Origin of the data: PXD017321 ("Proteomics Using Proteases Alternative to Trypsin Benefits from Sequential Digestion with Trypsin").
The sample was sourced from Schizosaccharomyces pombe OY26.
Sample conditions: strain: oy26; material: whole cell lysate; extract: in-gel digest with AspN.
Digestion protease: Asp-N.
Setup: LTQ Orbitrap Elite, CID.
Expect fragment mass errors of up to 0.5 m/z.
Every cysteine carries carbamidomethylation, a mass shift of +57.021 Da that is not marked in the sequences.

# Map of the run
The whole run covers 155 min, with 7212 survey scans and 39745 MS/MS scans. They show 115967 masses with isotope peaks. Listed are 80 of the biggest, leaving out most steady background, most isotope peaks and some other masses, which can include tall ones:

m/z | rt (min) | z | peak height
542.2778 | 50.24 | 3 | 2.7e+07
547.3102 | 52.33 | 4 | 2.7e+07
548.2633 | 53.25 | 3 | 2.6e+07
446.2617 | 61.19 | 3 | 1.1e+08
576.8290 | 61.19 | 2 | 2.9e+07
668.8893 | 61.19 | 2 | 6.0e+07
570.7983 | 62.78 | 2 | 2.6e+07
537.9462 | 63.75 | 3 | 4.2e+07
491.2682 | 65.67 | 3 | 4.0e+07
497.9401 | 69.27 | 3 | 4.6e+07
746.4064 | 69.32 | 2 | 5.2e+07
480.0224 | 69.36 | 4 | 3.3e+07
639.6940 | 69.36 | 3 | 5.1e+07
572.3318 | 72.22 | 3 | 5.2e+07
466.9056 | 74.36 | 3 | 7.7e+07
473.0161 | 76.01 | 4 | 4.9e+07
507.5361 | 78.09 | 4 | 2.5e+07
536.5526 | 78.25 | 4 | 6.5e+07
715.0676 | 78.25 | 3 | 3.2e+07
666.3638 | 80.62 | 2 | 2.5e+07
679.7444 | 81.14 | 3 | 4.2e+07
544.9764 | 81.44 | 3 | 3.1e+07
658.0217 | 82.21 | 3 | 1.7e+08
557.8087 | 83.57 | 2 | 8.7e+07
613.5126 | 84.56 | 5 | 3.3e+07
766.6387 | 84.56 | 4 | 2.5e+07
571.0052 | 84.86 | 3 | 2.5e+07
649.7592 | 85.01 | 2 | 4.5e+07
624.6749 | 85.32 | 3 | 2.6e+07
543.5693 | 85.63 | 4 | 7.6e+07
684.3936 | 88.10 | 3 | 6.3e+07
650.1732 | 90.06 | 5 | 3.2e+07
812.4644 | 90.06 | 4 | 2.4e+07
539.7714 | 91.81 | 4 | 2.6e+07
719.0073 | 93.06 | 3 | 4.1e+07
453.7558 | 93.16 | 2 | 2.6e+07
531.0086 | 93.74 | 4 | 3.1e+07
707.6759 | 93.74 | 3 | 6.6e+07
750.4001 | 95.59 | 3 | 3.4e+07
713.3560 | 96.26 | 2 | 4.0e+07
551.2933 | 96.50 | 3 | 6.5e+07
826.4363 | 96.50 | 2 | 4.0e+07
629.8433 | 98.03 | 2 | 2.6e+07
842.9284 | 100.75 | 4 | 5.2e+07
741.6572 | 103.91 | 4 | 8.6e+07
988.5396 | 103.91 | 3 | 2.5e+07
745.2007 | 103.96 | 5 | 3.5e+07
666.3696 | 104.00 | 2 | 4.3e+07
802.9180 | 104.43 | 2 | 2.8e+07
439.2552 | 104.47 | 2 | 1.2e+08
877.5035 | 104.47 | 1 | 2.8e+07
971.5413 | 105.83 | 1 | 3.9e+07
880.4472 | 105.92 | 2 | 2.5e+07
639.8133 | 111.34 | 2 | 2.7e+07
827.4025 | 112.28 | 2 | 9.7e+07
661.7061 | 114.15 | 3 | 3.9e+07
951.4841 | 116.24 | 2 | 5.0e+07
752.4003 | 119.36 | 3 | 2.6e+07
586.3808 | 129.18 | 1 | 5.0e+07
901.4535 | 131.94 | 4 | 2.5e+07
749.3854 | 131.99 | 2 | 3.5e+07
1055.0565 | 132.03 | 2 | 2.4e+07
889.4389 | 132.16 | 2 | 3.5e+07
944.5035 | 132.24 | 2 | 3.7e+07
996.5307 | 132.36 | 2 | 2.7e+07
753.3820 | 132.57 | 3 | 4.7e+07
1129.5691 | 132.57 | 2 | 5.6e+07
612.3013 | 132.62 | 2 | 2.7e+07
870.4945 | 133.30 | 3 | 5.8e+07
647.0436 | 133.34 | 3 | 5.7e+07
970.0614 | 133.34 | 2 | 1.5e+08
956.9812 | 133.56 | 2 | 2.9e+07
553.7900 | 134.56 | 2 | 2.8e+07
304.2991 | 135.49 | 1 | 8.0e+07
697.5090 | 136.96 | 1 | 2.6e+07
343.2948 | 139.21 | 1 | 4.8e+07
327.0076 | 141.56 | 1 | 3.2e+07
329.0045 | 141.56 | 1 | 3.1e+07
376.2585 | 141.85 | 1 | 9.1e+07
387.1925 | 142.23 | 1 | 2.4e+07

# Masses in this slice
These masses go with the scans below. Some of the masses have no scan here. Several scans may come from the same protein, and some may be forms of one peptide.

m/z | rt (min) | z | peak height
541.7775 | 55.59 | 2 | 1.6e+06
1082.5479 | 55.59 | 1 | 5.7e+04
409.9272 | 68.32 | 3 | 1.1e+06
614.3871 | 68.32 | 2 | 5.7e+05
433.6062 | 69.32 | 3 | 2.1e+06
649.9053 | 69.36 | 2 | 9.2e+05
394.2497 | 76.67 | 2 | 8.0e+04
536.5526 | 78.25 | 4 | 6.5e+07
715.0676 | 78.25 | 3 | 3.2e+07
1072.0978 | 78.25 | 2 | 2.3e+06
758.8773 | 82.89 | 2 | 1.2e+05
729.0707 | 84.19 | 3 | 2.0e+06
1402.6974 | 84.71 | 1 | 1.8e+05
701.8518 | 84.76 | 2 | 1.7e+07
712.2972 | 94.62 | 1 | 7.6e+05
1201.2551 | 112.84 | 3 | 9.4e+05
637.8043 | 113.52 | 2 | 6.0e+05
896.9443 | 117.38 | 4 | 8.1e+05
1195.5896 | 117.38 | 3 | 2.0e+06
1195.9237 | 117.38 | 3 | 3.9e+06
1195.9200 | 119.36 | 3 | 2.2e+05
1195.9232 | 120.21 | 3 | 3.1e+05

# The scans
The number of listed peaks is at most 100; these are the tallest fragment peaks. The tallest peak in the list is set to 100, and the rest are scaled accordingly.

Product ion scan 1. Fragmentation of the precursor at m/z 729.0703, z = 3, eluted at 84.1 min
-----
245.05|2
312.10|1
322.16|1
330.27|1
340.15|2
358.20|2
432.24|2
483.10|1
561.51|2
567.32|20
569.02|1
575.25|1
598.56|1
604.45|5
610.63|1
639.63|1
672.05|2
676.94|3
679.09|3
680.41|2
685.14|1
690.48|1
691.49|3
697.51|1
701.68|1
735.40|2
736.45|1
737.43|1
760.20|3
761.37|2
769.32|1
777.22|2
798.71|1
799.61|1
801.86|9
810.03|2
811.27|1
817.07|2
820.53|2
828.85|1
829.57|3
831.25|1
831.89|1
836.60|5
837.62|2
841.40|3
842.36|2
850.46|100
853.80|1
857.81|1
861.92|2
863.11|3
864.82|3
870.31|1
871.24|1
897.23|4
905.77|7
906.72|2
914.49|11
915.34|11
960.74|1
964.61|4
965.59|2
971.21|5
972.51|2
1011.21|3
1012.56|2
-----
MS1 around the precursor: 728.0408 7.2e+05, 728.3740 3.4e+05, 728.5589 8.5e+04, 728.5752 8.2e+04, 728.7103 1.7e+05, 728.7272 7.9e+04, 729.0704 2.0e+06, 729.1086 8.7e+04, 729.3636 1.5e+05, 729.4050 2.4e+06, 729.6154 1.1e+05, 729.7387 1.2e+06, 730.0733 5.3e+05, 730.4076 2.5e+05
First choice: [+42.0106]-DSIEPPARPTDKPLRLPLQ (confidence 0.30)
Source protein: Elongation factor 1-alpha-A (tef101, P0CT53) (or a close relative), if the peptide is right
Fragment matches:
* 676.94 = y18^3
* 801.86 = y14^2
* 836.60 = y7
* 837.62 = y7+i
* 850.46 = y15^2
* 914.49 = y16^2
* 964.61 = y8
* 965.59 = y8+i
* 971.21 = y17^2
* 1011.21 = b18-18^2

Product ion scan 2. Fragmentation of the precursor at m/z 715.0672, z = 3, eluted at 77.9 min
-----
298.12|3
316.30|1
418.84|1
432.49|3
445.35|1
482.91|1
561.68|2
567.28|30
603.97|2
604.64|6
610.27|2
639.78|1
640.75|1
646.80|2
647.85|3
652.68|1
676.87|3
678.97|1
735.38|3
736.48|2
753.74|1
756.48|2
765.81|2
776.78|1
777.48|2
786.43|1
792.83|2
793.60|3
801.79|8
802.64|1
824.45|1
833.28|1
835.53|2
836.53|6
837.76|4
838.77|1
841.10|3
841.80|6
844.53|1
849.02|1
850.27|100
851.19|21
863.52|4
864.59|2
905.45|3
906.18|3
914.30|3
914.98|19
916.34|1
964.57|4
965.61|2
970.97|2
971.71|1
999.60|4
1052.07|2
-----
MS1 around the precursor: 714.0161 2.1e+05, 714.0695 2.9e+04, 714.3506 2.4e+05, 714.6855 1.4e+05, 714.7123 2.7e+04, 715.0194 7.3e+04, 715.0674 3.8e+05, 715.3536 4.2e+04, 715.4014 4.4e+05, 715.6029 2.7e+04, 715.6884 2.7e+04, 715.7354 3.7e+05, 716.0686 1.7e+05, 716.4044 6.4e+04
First choice: DSIEPPARPTDKPLRLPLQ (confidence 0.90)
Source protein: Elongation factor 1-alpha-A (tef101, P0CT53) (or a close relative)
Fragment matches:
* 298.12 = b3-18
* 567.28 = y15^3
* 647.85 = y17^3
* 676.87 = y18^3
* 801.79 = y14^2
* 836.53 = y7
* 841.10 = y15-18^2
* 850.27 = y15^2
* 914.98 = y16^2
* 964.57 = y8
* 965.61 = y8+i

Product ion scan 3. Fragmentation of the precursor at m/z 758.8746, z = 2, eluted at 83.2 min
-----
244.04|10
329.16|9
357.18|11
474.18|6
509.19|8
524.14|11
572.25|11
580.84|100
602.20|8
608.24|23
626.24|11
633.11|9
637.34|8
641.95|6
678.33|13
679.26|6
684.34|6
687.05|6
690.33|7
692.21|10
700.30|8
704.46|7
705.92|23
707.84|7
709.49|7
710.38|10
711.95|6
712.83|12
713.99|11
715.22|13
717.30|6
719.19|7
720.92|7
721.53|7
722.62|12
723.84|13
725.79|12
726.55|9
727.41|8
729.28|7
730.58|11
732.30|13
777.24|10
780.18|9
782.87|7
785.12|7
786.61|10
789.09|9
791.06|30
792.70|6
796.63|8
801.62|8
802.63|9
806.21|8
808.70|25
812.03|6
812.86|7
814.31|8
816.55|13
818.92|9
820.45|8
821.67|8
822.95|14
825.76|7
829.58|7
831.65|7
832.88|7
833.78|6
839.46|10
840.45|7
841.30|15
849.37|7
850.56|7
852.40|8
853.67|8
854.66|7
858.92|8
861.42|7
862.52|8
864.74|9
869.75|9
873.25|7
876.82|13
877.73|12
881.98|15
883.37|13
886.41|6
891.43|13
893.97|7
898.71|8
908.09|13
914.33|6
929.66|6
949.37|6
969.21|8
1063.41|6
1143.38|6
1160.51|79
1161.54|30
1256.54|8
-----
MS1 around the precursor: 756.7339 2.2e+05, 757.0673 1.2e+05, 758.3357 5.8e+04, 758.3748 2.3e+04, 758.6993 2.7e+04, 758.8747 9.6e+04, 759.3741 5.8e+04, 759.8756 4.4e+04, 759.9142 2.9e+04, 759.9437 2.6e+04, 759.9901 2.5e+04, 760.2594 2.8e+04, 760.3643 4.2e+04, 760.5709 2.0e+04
First choice: DAGLPGDNVGFNVKN (confidence 0.99)
Source protein: Elongation factor 1-alpha-A (tef101, P0CT53) (or a close relative)
Fragment matches:
* 244.04 = b3
* 329.16 = a4
* 357.18 = b4
* 474.18 = y4
* 580.84 = y11^2
* 608.24 = b7-18
* 626.24 = b7
* 637.34 = y12^2
* 678.33 = y6
* 679.26 = y6+i
* 777.24 = y7
* 839.46 = b9
* 891.43 = y8
* 1063.41 = y10
* 1160.51 = y11
* 1161.54 = y11+i
* 1256.54 = b13

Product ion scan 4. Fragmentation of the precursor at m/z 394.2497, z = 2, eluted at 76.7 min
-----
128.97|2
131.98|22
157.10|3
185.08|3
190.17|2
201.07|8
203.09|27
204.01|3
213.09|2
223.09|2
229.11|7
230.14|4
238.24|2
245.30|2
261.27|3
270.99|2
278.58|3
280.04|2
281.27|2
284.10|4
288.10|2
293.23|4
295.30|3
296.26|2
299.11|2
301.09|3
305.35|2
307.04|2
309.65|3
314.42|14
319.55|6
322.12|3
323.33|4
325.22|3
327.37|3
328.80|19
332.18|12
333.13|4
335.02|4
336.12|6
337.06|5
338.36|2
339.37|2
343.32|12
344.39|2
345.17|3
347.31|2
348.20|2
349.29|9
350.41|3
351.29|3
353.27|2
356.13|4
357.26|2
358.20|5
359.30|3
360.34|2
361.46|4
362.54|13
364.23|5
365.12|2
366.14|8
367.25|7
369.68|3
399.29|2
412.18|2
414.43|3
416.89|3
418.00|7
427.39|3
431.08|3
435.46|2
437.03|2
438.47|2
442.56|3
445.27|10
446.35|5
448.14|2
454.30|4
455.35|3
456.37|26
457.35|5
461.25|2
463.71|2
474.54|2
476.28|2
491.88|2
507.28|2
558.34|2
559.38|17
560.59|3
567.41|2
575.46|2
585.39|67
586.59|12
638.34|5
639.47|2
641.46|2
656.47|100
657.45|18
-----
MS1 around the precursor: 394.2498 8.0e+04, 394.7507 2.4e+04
First choice: KTLLEAI (confidence 0.99)
Source protein: Elongation factor 1-alpha-A (tef101, P0CT53) (or a close relative)
Fragment matches:
* 131.98 = y1
* 203.09 = y2
* 213.09 = b2-17
* 325.22 = b3-18
* 328.80 = b6^2
* 332.18 = y3
* 343.32 = b3
* 445.27 = y4
* 456.37 = b4
* 457.35 = b4+i
* 558.34 = y5
* 567.41 = b5-18
* 585.39 = b5
* 586.59 = b5+i
* 656.47 = b6
* 657.45 = b6+i

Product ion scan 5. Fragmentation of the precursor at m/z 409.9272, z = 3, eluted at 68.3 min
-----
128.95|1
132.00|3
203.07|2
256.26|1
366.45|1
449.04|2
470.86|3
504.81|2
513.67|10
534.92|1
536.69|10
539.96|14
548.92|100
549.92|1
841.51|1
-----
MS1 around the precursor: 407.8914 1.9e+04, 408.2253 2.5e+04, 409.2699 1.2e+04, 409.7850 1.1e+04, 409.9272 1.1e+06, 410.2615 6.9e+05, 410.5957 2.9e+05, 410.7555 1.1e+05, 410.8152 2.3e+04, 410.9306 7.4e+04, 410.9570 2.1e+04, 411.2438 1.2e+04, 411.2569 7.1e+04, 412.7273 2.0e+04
Against scan 4, the neutral mass is about 440.27 Da heavier. Recurring here: scan 4's y1 and y2. Shifted by that mass, divided by the ion's charge: scan 4's b6^2 to 548.92 (b11^2 here).
First choice: GVVKGKTLLEAI (confidence 0.90)
Source protein: Elongation factor 1-alpha-A (tef101, P0CT53) (or a close relative)
Fragment matches:
* 132.00 = y1
* 203.07 = y2
* 449.04 = b9^2
* 513.67 = b10^2
* 536.69 = y10^2
* 539.96 = b11-18^2
* 548.92 = b11^2

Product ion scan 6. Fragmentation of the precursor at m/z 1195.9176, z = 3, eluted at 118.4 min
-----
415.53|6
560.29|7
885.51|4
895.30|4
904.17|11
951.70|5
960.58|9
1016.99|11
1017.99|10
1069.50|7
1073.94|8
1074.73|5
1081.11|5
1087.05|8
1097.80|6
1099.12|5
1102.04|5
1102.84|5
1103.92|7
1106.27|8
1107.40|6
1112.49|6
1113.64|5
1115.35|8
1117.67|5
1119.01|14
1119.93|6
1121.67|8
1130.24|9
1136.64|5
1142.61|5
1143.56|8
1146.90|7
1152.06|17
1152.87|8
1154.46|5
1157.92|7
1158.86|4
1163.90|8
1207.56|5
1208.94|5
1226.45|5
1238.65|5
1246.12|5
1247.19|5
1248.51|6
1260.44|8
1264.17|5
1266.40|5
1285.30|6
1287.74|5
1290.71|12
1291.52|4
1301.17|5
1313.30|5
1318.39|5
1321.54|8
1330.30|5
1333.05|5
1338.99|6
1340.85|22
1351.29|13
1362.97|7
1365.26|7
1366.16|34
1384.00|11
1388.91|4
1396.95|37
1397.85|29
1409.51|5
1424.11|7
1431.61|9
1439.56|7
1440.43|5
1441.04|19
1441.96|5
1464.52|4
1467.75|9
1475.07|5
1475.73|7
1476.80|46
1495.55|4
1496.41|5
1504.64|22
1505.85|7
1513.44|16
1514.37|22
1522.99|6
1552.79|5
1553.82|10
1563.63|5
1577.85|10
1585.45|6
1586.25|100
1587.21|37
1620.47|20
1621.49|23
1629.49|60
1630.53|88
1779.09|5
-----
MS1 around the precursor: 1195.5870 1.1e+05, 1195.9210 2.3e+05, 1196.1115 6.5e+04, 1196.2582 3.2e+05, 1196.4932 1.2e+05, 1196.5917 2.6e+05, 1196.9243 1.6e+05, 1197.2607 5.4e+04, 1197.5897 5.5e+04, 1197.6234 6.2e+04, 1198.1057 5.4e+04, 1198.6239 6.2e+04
First choice: DSKNDPPMGCASFTAQ[+0.9840]VIILNHPGQISAGYSPVL (confidence 0.35); alternatively DSKNDPPMGCASFTAQVIILN[+0.9840]HPGQISAGYSPVL (confidence 0.30); alternatively DSKNDPPMGCASFTAQVIILNHPGQ[+0.9840]ISAGYSPVL (confidence 0.20)
Source protein: Elongation factor 1-alpha-A (tef101, P0CT53) (or a close relative)
Fragment matches (top candidate):
* 885.51 = b8
* 904.17 = b17^2
* 1073.94 = b20^2
* 1163.90 = y22^2
* 1260.44 = b12
* 1340.85 = b25^2
* 1351.29 = y26^2
* 1396.95 = b26^2
* 1431.61 = b27-18^2
* 1441.04 = b27^2
* 1504.64 = b29^2
* 1552.79 = y15
* 1586.25 = b30^2
* 1629.49 = b31^2
* 1779.09 = y17

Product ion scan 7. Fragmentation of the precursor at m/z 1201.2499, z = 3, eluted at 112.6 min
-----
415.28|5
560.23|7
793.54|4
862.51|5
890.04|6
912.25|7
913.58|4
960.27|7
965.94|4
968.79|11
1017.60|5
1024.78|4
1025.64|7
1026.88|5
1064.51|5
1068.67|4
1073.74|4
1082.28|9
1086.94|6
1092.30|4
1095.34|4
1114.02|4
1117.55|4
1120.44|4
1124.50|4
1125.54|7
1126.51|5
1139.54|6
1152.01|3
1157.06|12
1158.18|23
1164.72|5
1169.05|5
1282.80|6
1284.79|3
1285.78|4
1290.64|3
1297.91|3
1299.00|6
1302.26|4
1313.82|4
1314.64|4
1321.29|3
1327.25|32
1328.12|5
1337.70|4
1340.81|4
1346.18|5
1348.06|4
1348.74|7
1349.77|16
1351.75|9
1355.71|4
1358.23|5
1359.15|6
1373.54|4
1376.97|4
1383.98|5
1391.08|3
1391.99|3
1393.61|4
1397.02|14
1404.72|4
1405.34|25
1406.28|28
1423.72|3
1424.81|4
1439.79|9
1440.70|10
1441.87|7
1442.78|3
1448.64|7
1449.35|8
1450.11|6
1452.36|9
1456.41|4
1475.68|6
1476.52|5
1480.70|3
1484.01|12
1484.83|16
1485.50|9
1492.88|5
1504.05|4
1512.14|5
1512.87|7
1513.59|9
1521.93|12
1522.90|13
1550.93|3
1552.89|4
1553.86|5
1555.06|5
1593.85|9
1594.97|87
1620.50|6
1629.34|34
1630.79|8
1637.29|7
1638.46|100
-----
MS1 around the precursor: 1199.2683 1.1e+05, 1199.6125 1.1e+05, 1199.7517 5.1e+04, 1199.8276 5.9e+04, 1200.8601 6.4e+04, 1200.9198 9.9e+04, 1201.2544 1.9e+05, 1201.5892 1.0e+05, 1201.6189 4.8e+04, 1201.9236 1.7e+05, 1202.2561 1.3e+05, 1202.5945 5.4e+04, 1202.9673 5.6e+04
First choice: DSKNDPPM[+15.9949]GCASFTAQ[+0.9840]VIILNHPGQISAGYSPVL (confidence 0.50); alternatively DSKNDPPM[+15.9949]GCASFTAQVIILN[+0.9840]HPGQISAGYSPVL (confidence 0.10); alternatively DSKN[+0.9840]DPPM[+15.9949]GCASFTAQVIILNHPGQISAGYSPVL (confidence 0.10); alternatively DSKNDPPM[+15.9949]GCASFTAQVIILNHPGQ[+0.9840]ISAGYSPVL (confidence 0.05)
Source protein: Elongation factor 1-alpha-A (tef101, P0CT53) (or a close relative), if the peptide is right
Fragment matches (top candidate):
* 415.28 = y4
* 793.54 = y8
* 890.04 = y17^2
* 968.79 = b18^2
* 1025.64 = b19^2
* 1082.28 = b20^2
* 1157.06 = y33-18^3
* 1284.79 = b24^2
* 1348.74 = b25^2
* 1405.34 = b26^2
* 1424.81 = y27^2
* 1439.79 = y14
* 1484.01 = b28^2
* 1521.93 = y29^2
* 1552.89 = y15
* 1553.86 = y15+i

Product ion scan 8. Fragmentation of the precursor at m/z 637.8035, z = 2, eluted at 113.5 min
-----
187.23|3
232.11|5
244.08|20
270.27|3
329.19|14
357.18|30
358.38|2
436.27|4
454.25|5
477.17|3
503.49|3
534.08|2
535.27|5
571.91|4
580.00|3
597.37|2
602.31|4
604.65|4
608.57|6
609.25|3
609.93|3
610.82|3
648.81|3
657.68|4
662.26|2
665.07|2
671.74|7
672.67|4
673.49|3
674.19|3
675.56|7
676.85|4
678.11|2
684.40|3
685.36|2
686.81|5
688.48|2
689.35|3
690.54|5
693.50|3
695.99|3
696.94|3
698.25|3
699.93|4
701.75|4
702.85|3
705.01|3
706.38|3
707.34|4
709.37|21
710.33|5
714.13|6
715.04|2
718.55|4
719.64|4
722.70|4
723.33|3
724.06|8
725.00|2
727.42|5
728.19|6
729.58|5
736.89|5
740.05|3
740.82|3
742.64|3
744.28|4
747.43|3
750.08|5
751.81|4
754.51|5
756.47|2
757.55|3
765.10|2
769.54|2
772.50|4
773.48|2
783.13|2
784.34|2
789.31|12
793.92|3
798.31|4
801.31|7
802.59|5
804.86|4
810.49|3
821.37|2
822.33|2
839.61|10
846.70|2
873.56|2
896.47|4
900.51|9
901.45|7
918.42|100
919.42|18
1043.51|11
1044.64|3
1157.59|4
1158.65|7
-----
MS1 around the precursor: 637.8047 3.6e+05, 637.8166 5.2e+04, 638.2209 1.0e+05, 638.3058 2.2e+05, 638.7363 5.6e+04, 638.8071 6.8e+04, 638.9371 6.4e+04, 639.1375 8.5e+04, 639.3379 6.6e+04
Relative to scan 3, this peptide measures about 242.14 Da lighter. The peaks in common include that scan's b3 and b4. Moved by the same mass: that scan's y4 to 232.11 (y2 here), y7 to 535.27 (y5 here), y11 to 918.42 (y9 here).
First choice: DAGLPGDNVGFNV (confidence 0.99)
Source protein: Elongation factor 1-alpha-A (tef101, P0CT53) (or a close relative)
Fragment matches:
* 232.11 = y2
* 244.08 = b3
* 329.19 = a4
* 357.18 = b4
* 454.25 = b5
* 535.27 = y5
* 723.33 = b8-17
* 822.33 = b9-17
* 896.47 = b10
* 900.51 = y9-18
* 918.42 = y9
* 919.42 = y9+i
* 1043.51 = b11
* 1044.64 = b11+i
* 1157.59 = b12

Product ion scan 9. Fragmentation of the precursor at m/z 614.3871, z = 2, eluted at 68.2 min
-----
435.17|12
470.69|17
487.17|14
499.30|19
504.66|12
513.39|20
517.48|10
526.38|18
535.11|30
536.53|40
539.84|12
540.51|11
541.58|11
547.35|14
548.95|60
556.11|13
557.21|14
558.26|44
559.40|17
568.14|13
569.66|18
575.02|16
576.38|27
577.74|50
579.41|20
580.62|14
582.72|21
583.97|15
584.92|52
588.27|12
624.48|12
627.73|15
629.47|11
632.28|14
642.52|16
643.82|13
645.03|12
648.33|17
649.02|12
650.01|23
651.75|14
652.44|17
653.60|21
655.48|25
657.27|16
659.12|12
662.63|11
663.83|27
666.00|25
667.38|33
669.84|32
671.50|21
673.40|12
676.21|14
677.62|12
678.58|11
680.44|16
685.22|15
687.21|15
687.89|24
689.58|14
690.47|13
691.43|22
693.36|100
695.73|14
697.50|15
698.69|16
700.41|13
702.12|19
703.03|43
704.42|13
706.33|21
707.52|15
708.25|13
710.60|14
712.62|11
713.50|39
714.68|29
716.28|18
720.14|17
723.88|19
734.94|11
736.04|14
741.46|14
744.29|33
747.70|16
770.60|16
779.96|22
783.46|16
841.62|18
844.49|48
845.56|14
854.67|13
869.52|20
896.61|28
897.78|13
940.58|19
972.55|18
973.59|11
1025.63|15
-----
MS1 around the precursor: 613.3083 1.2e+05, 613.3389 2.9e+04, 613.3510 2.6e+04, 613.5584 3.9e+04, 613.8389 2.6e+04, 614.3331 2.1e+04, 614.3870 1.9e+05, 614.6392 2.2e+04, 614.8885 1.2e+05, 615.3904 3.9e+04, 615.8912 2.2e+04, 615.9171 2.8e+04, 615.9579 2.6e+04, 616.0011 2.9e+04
Compared with scan 4, this peptide measures about 440.27 Da heavier. The peaks in common include scan 4's y5. Moved by the same mass, divided by the ion's charge: that scan's b3 to 783.46 (b8 here), b4 to 896.61 (b9 here), b5 to 1025.63 (b10 here), b6^2 to 548.95 (b11^2 here).
First choice: GVVKGKTLLEAI (confidence 0.99)
Source protein: Elongation factor 1-alpha-A (tef101, P0CT53) (or a close relative)
Fragment matches:
* 536.53 = y10^2
* 548.95 = b11^2
* 558.26 = y5
* 559.40 = y5+i
* 783.46 = b8
* 844.49 = y8
* 845.56 = y8+i
* 896.61 = b9
* 897.78 = b9+i
* 972.55 = y9
* 973.59 = y9+i
* 1025.63 = b10

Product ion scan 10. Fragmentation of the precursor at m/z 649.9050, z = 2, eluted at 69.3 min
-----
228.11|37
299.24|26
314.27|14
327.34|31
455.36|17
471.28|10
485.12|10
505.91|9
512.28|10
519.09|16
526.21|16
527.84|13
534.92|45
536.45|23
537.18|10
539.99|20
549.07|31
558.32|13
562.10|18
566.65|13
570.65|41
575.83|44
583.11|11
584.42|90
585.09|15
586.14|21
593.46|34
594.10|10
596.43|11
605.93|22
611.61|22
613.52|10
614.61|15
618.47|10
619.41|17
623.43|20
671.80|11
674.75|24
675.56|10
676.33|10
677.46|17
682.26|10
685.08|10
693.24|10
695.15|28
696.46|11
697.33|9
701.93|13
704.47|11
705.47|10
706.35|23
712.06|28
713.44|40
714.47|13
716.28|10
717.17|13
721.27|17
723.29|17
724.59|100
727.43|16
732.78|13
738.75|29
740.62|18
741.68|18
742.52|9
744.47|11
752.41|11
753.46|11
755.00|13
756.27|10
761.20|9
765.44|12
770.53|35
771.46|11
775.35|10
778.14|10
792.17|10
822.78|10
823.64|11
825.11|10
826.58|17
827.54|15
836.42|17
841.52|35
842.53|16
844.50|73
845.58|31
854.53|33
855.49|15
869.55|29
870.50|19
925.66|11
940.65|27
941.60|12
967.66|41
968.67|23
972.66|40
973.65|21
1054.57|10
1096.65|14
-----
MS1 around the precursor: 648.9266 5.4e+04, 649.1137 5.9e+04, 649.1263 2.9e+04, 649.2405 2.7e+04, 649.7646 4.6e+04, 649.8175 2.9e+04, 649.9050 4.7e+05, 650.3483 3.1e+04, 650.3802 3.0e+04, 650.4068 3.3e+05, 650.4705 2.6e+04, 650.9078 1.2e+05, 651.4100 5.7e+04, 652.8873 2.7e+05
Relative to scan 5, the neutral mass is about 71.04 Da heavier. The peaks in common include scan 5's y10^2. Shifted by that mass, divided by the ion's charge: scan 5's b10^2 to 549.07 (b11^2 here), b11^2 to 584.42 (b12^2 here).
First choice: AGVVKGKTLLEAI (confidence 0.99)
Source protein: Elongation factor 1-alpha-A (tef101, P0CT53) (or a close relative)
Fragment matches:
* 228.11 = b3
* 299.24 = a4
* 327.34 = b4
* 455.36 = b5
* 512.28 = b6
* 536.45 = y10^2
* 549.07 = b11^2
* 558.32 = y5
* 584.42 = b12^2
* 623.43 = b7-17
* 844.50 = y8
* 845.58 = y8+i
* 854.53 = b9
* 855.49 = b9+i
* 967.66 = b10
* 968.67 = b10+i
* 972.66 = y9
* 973.65 = y9+i
* 1096.65 = b11

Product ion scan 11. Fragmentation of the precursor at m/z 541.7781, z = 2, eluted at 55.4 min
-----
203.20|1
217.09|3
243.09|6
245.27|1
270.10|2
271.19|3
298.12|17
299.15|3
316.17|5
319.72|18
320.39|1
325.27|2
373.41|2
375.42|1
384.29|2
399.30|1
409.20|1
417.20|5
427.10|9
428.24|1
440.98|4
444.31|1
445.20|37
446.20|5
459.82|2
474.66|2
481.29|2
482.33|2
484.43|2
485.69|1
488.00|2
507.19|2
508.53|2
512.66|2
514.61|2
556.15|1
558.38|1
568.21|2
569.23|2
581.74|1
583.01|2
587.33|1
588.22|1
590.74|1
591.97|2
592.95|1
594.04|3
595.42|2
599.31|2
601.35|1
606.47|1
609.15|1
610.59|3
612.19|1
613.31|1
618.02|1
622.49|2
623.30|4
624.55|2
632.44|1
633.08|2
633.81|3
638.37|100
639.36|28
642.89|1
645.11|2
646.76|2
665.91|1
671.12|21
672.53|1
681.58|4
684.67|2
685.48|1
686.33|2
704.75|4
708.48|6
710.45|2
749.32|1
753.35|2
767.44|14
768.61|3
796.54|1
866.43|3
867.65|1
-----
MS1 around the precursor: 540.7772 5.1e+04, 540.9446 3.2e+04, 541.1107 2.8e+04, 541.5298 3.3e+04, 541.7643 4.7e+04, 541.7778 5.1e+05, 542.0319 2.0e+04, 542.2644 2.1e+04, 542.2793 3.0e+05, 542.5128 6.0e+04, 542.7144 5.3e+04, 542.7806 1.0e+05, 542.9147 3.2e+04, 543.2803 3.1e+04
First choice: DSIEPPARPT (confidence 0.99)
Source protein: Elongation factor 1-alpha-A (tef101, P0CT53) (or a close relative)
Fragment matches:
* 217.09 = y2
* 271.19 = y5^2
* 298.12 = b3-18
* 316.17 = b3
* 319.72 = y6^2
* 417.20 = a4
* 427.10 = b4-18
* 428.24 = b4-18+i
* 445.20 = b4
* 446.20 = b4+i
* 484.43 = y9^2
* 638.37 = y6
* 710.45 = b7
* 767.44 = y7
* 768.61 = y7+i
* 866.43 = b8

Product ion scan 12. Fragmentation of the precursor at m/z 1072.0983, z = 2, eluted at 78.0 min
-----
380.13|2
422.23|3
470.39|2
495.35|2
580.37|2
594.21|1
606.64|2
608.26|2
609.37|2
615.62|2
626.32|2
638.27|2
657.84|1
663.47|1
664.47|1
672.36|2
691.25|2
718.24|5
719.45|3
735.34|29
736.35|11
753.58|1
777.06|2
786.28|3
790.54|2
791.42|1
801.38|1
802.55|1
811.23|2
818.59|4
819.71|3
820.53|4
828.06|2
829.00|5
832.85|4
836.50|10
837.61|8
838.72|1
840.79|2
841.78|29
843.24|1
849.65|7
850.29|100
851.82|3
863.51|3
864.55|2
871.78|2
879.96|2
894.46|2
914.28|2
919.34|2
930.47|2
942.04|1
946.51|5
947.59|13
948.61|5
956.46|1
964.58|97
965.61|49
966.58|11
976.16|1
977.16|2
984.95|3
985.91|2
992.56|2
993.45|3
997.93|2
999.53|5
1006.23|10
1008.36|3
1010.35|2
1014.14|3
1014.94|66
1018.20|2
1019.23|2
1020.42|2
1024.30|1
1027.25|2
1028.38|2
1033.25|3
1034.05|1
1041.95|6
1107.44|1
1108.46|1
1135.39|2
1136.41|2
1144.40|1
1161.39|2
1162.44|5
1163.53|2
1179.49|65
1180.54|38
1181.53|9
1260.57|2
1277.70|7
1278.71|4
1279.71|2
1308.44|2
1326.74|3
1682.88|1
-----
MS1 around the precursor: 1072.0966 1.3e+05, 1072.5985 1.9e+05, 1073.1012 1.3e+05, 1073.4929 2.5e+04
Same neutral mass as scan 2, in a different charge state and at about the same time. The peaks in common include that scan's y7, y8 and y15^2.
First choice: DSIEPPARPTDKPLRLPLQ (confidence 0.99)
Source protein: Elongation factor 1-alpha-A (tef101, P0CT53) (or a close relative)
Fragment matches:
* 608.26 = y5-18
* 836.50 = y7
* 850.29 = y15^2
* 947.59 = y8-17
* 948.61 = y8-17+i
* 964.58 = y8
* 965.61 = y8+i
* 1014.94 = y18^2
* 1162.44 = b11-17
* 1163.53 = b11-17+i
* 1179.49 = b11
* 1277.70 = y11
* 1278.71 = y11+i

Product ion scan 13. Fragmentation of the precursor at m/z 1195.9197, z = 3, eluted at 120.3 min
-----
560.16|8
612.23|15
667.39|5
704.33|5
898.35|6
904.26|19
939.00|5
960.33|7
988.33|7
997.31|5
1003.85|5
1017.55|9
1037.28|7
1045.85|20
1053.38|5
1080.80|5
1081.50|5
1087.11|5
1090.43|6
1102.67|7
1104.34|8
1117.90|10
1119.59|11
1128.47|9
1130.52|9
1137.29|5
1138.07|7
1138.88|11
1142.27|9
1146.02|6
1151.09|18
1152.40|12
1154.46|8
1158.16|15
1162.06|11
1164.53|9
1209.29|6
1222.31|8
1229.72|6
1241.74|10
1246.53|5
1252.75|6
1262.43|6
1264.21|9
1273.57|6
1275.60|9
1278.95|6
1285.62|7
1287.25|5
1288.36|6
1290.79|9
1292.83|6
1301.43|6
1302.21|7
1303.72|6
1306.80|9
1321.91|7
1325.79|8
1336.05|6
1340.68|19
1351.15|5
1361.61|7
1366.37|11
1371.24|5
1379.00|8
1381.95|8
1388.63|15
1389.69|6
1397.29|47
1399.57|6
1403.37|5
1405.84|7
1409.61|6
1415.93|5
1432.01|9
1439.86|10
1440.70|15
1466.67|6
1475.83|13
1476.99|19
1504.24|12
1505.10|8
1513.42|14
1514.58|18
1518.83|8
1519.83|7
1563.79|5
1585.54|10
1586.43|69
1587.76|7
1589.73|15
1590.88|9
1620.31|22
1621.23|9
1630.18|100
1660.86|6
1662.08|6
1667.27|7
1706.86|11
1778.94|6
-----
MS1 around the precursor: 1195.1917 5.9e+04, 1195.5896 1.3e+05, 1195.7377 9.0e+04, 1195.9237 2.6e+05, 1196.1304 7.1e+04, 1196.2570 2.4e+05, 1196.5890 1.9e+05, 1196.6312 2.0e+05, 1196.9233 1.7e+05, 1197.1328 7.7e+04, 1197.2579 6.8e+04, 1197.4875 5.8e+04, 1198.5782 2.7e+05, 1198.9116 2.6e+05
First choice: DSKNDPPMGCASFTAQ[+0.9840]VIILNHPGQISAGYSPVL (confidence 0.50); alternatively DSKNDPPMGCASFTAQVIILN[+0.9840]HPGQISAGYSPVL (confidence 0.10); alternatively DSKN[+0.9840]DPPMGCASFTAQVIILNHPGQISAGYSPVL (confidence 0.05); alternatively DSKNDPPMGCASFTAQVIILNHPGQ[+0.9840]ISAGYSPVL (confidence 0.05)
Source protein: Elongation factor 1-alpha-A (tef101, P0CT53) (or a close relative), if the peptide is right
Fragment matches (top candidate):
* 560.16 = b5
* 904.26 = b17^2
* 1017.55 = b19^2 or y10-17
* 1119.59 = b32^3
* 1152.40 = b33^3
* 1325.79 = y13
* 1340.68 = b25^2
* 1351.15 = y26^2
* 1397.29 = b26^2
* 1439.86 = y14
* 1440.70 = b27^2
* 1586.43 = b30^2
* 1630.18 = b31^2
* 1778.94 = y17

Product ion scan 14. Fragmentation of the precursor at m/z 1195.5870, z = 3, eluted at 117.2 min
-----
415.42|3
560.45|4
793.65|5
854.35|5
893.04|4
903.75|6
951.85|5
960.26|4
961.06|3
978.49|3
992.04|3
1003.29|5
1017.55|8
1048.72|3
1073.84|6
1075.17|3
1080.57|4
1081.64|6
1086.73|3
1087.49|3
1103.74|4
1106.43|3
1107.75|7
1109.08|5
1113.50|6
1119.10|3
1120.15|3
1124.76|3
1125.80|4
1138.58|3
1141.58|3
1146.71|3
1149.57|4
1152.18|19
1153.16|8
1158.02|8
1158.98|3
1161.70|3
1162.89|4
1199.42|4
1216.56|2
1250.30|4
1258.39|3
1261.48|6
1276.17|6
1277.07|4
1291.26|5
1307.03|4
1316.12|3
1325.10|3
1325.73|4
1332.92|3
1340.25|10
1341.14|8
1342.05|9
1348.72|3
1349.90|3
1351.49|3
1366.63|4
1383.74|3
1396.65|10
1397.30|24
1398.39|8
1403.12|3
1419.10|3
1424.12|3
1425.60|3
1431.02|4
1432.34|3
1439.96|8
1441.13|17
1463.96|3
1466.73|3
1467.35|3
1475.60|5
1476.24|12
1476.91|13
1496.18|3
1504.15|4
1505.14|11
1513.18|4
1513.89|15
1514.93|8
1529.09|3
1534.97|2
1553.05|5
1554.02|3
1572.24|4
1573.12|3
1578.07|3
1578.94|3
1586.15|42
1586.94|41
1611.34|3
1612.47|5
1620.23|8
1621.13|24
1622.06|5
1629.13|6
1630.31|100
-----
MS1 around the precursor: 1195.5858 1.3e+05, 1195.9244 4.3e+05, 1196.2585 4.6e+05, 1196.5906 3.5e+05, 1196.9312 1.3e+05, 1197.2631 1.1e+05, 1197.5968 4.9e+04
First choice: DSKNDPPMGCASFTAQVIILNHPGQISAGYSPVL (confidence 0.99)
Source protein: Elongation factor 1-alpha-A (tef101, P0CT53) (or a close relative)
Fragment matches:
* 1152.18 = b33^3
* 1325.73 = y13
* 1340.25 = b25^2
* 1342.05 = y26-18^2 or y26-17^2
* 1396.65 = b26^2
* 1586.15 = b30^2
* 1620.23 = b31-18^2

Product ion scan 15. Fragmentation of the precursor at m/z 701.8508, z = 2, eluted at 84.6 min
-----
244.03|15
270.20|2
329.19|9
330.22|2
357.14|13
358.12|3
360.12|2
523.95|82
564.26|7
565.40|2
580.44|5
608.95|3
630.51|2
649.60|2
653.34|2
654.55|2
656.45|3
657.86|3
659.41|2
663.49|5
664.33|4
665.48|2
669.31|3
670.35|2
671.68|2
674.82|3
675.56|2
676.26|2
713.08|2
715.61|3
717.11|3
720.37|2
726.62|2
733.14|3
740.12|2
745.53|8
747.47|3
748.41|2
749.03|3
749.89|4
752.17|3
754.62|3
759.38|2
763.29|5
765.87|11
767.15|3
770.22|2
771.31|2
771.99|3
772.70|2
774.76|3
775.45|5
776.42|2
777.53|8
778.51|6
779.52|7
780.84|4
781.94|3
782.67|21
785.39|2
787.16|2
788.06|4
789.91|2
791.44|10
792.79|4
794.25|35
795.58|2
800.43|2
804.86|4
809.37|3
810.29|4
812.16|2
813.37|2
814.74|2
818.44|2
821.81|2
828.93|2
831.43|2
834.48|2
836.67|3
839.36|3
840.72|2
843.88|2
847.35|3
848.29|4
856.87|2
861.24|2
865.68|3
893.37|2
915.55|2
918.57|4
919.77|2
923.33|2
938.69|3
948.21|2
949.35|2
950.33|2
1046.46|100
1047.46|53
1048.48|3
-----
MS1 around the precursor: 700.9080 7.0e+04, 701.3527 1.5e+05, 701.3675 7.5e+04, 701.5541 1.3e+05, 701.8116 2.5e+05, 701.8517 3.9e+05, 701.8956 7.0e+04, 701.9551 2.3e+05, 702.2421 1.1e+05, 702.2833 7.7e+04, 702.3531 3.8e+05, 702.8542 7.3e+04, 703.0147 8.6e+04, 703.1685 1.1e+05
Against scan 3, this peptide measures about 114.05 Da lighter. Recurring here: scan 3's b3, b4 and b9. Shifted by that mass: that scan's y6 to 564.26 (y5 here), y7 to 663.49 (y6 here), y8 to 777.53 (y7 here), y10 to 949.35 (y9 here), y11 to 1046.46 (y10 here).
First choice: DAGLPGDNVGFNVK (confidence 0.99)
Source protein: Elongation factor 1-alpha-A (tef101, P0CT53) (or a close relative)
Fragment matches:
* 244.03 = b3
* 329.19 = a4
* 357.14 = b4
* 358.12 = b4+i
* 523.95 = y10^2
* 564.26 = y5
* 565.40 = y5+i
* 663.49 = y6
* 777.53 = y7
* 839.36 = b9
* 949.35 = y9
* 1046.46 = y10
* 1047.46 = y10+i

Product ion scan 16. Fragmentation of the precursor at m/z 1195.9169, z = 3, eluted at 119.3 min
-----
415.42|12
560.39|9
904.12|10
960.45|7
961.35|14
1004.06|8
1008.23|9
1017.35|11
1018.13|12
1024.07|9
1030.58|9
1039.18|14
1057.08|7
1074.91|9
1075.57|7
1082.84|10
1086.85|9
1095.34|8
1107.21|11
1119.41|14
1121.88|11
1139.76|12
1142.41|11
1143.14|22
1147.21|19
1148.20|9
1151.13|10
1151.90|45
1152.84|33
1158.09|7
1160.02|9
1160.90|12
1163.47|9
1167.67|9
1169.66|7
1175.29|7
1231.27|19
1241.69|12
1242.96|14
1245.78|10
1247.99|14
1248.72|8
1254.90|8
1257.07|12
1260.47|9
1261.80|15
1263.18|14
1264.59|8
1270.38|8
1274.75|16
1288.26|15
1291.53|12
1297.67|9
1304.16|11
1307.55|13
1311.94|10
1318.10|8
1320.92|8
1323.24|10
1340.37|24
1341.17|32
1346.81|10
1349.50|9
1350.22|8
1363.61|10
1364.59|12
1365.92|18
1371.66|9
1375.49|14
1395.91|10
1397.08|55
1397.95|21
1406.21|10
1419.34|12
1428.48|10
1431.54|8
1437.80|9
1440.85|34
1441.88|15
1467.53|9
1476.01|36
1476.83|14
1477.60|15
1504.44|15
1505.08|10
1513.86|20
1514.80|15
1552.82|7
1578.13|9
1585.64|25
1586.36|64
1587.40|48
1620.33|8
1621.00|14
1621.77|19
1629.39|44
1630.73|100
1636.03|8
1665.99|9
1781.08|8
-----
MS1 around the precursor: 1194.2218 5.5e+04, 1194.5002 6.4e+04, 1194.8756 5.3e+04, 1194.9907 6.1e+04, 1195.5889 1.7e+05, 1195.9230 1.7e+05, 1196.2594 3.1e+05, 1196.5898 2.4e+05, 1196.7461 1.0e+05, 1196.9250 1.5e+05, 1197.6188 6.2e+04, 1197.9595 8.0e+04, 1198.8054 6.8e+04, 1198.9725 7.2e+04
First choice: DSKNDPPMGCASFTAQ[+0.9840]VIILNHPGQISAGYSPVL (confidence 0.55); alternatively DSKNDPPMGCASFTAQVIILN[+0.9840]HPGQISAGYSPVL (confidence 0.10); alternatively DSKN[+0.9840]DPPMGCASFTAQVIILNHPGQISAGYSPVL (confidence 0.05); alternatively DSKNDPPMGCASFTAQVIILNHPGQ[+0.9840]ISAGYSPVL (confidence 0.05)
Source protein: Elongation factor 1-alpha-A (tef101, P0CT53) (or a close relative), if the peptide is right
Fragment matches (top candidate):
* 415.42 = y4
* 560.39 = b5 or y5-18
* 1004.06 = y19^2
* 1119.41 = b32^3
* 1242.96 = y24^2
* 1247.99 = b23^2
* 1260.47 = b12
* 1397.08 = b26^2
* 1431.54 = b27-18^2
* 1440.85 = b27^2
* 1476.01 = b28^2
* 1513.86 = y29^2
* 1552.82 = y15
* 1586.36 = b30^2
* 1621.00 = b31-18^2
* 1629.39 = b31^2
* 1665.99 = y16

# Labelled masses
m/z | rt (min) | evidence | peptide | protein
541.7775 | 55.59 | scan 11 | DSIEPPARPT | tef101 (or a close relative)
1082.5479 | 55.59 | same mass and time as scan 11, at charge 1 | DSIEPPARPT | tef101 (or a close relative)
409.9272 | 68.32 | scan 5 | GVVKGKTLLEAI | tef101 (or a close relative)
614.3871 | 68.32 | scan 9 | GVVKGKTLLEAI | tef101 (or a close relative)
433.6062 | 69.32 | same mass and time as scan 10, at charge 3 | AGVVKGKTLLEAI | tef101 (or a close relative)
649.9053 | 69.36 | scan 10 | AGVVKGKTLLEAI | tef101 (or a close relative)
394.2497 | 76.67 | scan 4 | KTLLEAI | tef101 (or a close relative)
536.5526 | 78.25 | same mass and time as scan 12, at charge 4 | DSIEPPARPTDKPLRLPLQ | tef101 (or a close relative)
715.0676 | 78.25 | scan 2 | DSIEPPARPTDKPLRLPLQ | tef101 (or a close relative)
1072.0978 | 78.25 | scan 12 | DSIEPPARPTDKPLRLPLQ | tef101 (or a close relative)
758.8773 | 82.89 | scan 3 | DAGLPGDNVGFNVKN | tef101 (or a close relative)
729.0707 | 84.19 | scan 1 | [+42.0106]-DSIEPPARPTDKPLRLPLQ (only a guess) | tef101 (or a close relative), if the peptide is right
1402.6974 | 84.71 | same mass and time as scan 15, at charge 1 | DAGLPGDNVGFNVK | tef101 (or a close relative)
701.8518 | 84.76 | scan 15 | DAGLPGDNVGFNVK | tef101 (or a close relative)
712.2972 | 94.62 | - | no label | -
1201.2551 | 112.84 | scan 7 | DSKNDPPM[+15.9949]GCASFTAQ[+0.9840]VIILNHPGQISAGYSPVL (uncertain) | tef101 (or a close relative), if the peptide is right
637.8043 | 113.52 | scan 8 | DAGLPGDNVGFNV | tef101 (or a close relative)
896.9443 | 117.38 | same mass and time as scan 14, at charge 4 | DSKNDPPMGCASFTAQVIILNHPGQISAGYSPVL | tef101 (or a close relative)
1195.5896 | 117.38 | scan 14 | DSKNDPPMGCASFTAQVIILNHPGQISAGYSPVL | tef101 (or a close relative)
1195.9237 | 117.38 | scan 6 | DSKNDPPMGCASFTAQ[+0.9840]VIILNHPGQISAGYSPVL (site uncertain) | tef101 (or a close relative)
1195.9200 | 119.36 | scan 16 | DSKNDPPMGCASFTAQ[+0.9840]VIILNHPGQISAGYSPVL (uncertain) | tef101 (or a close relative), if the peptide is right
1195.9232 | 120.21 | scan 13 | DSKNDPPMGCASFTAQ[+0.9840]VIILNHPGQISAGYSPVL (uncertain) | tef101 (or a close relative), if the peptide is right

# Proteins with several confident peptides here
- Scans 2, 3, 4, 5, 6, 8, 9, 10, 11, 12, 14 and 15: 9 peptides of Elongation factor 1-alpha-A (tef101, P0CT53). These scans cover residues 218-249, 298-312 and 326-359 of its 460 residues. Each could also come from a close relative. Scans 1, 7, 13 and 16 may belong here too.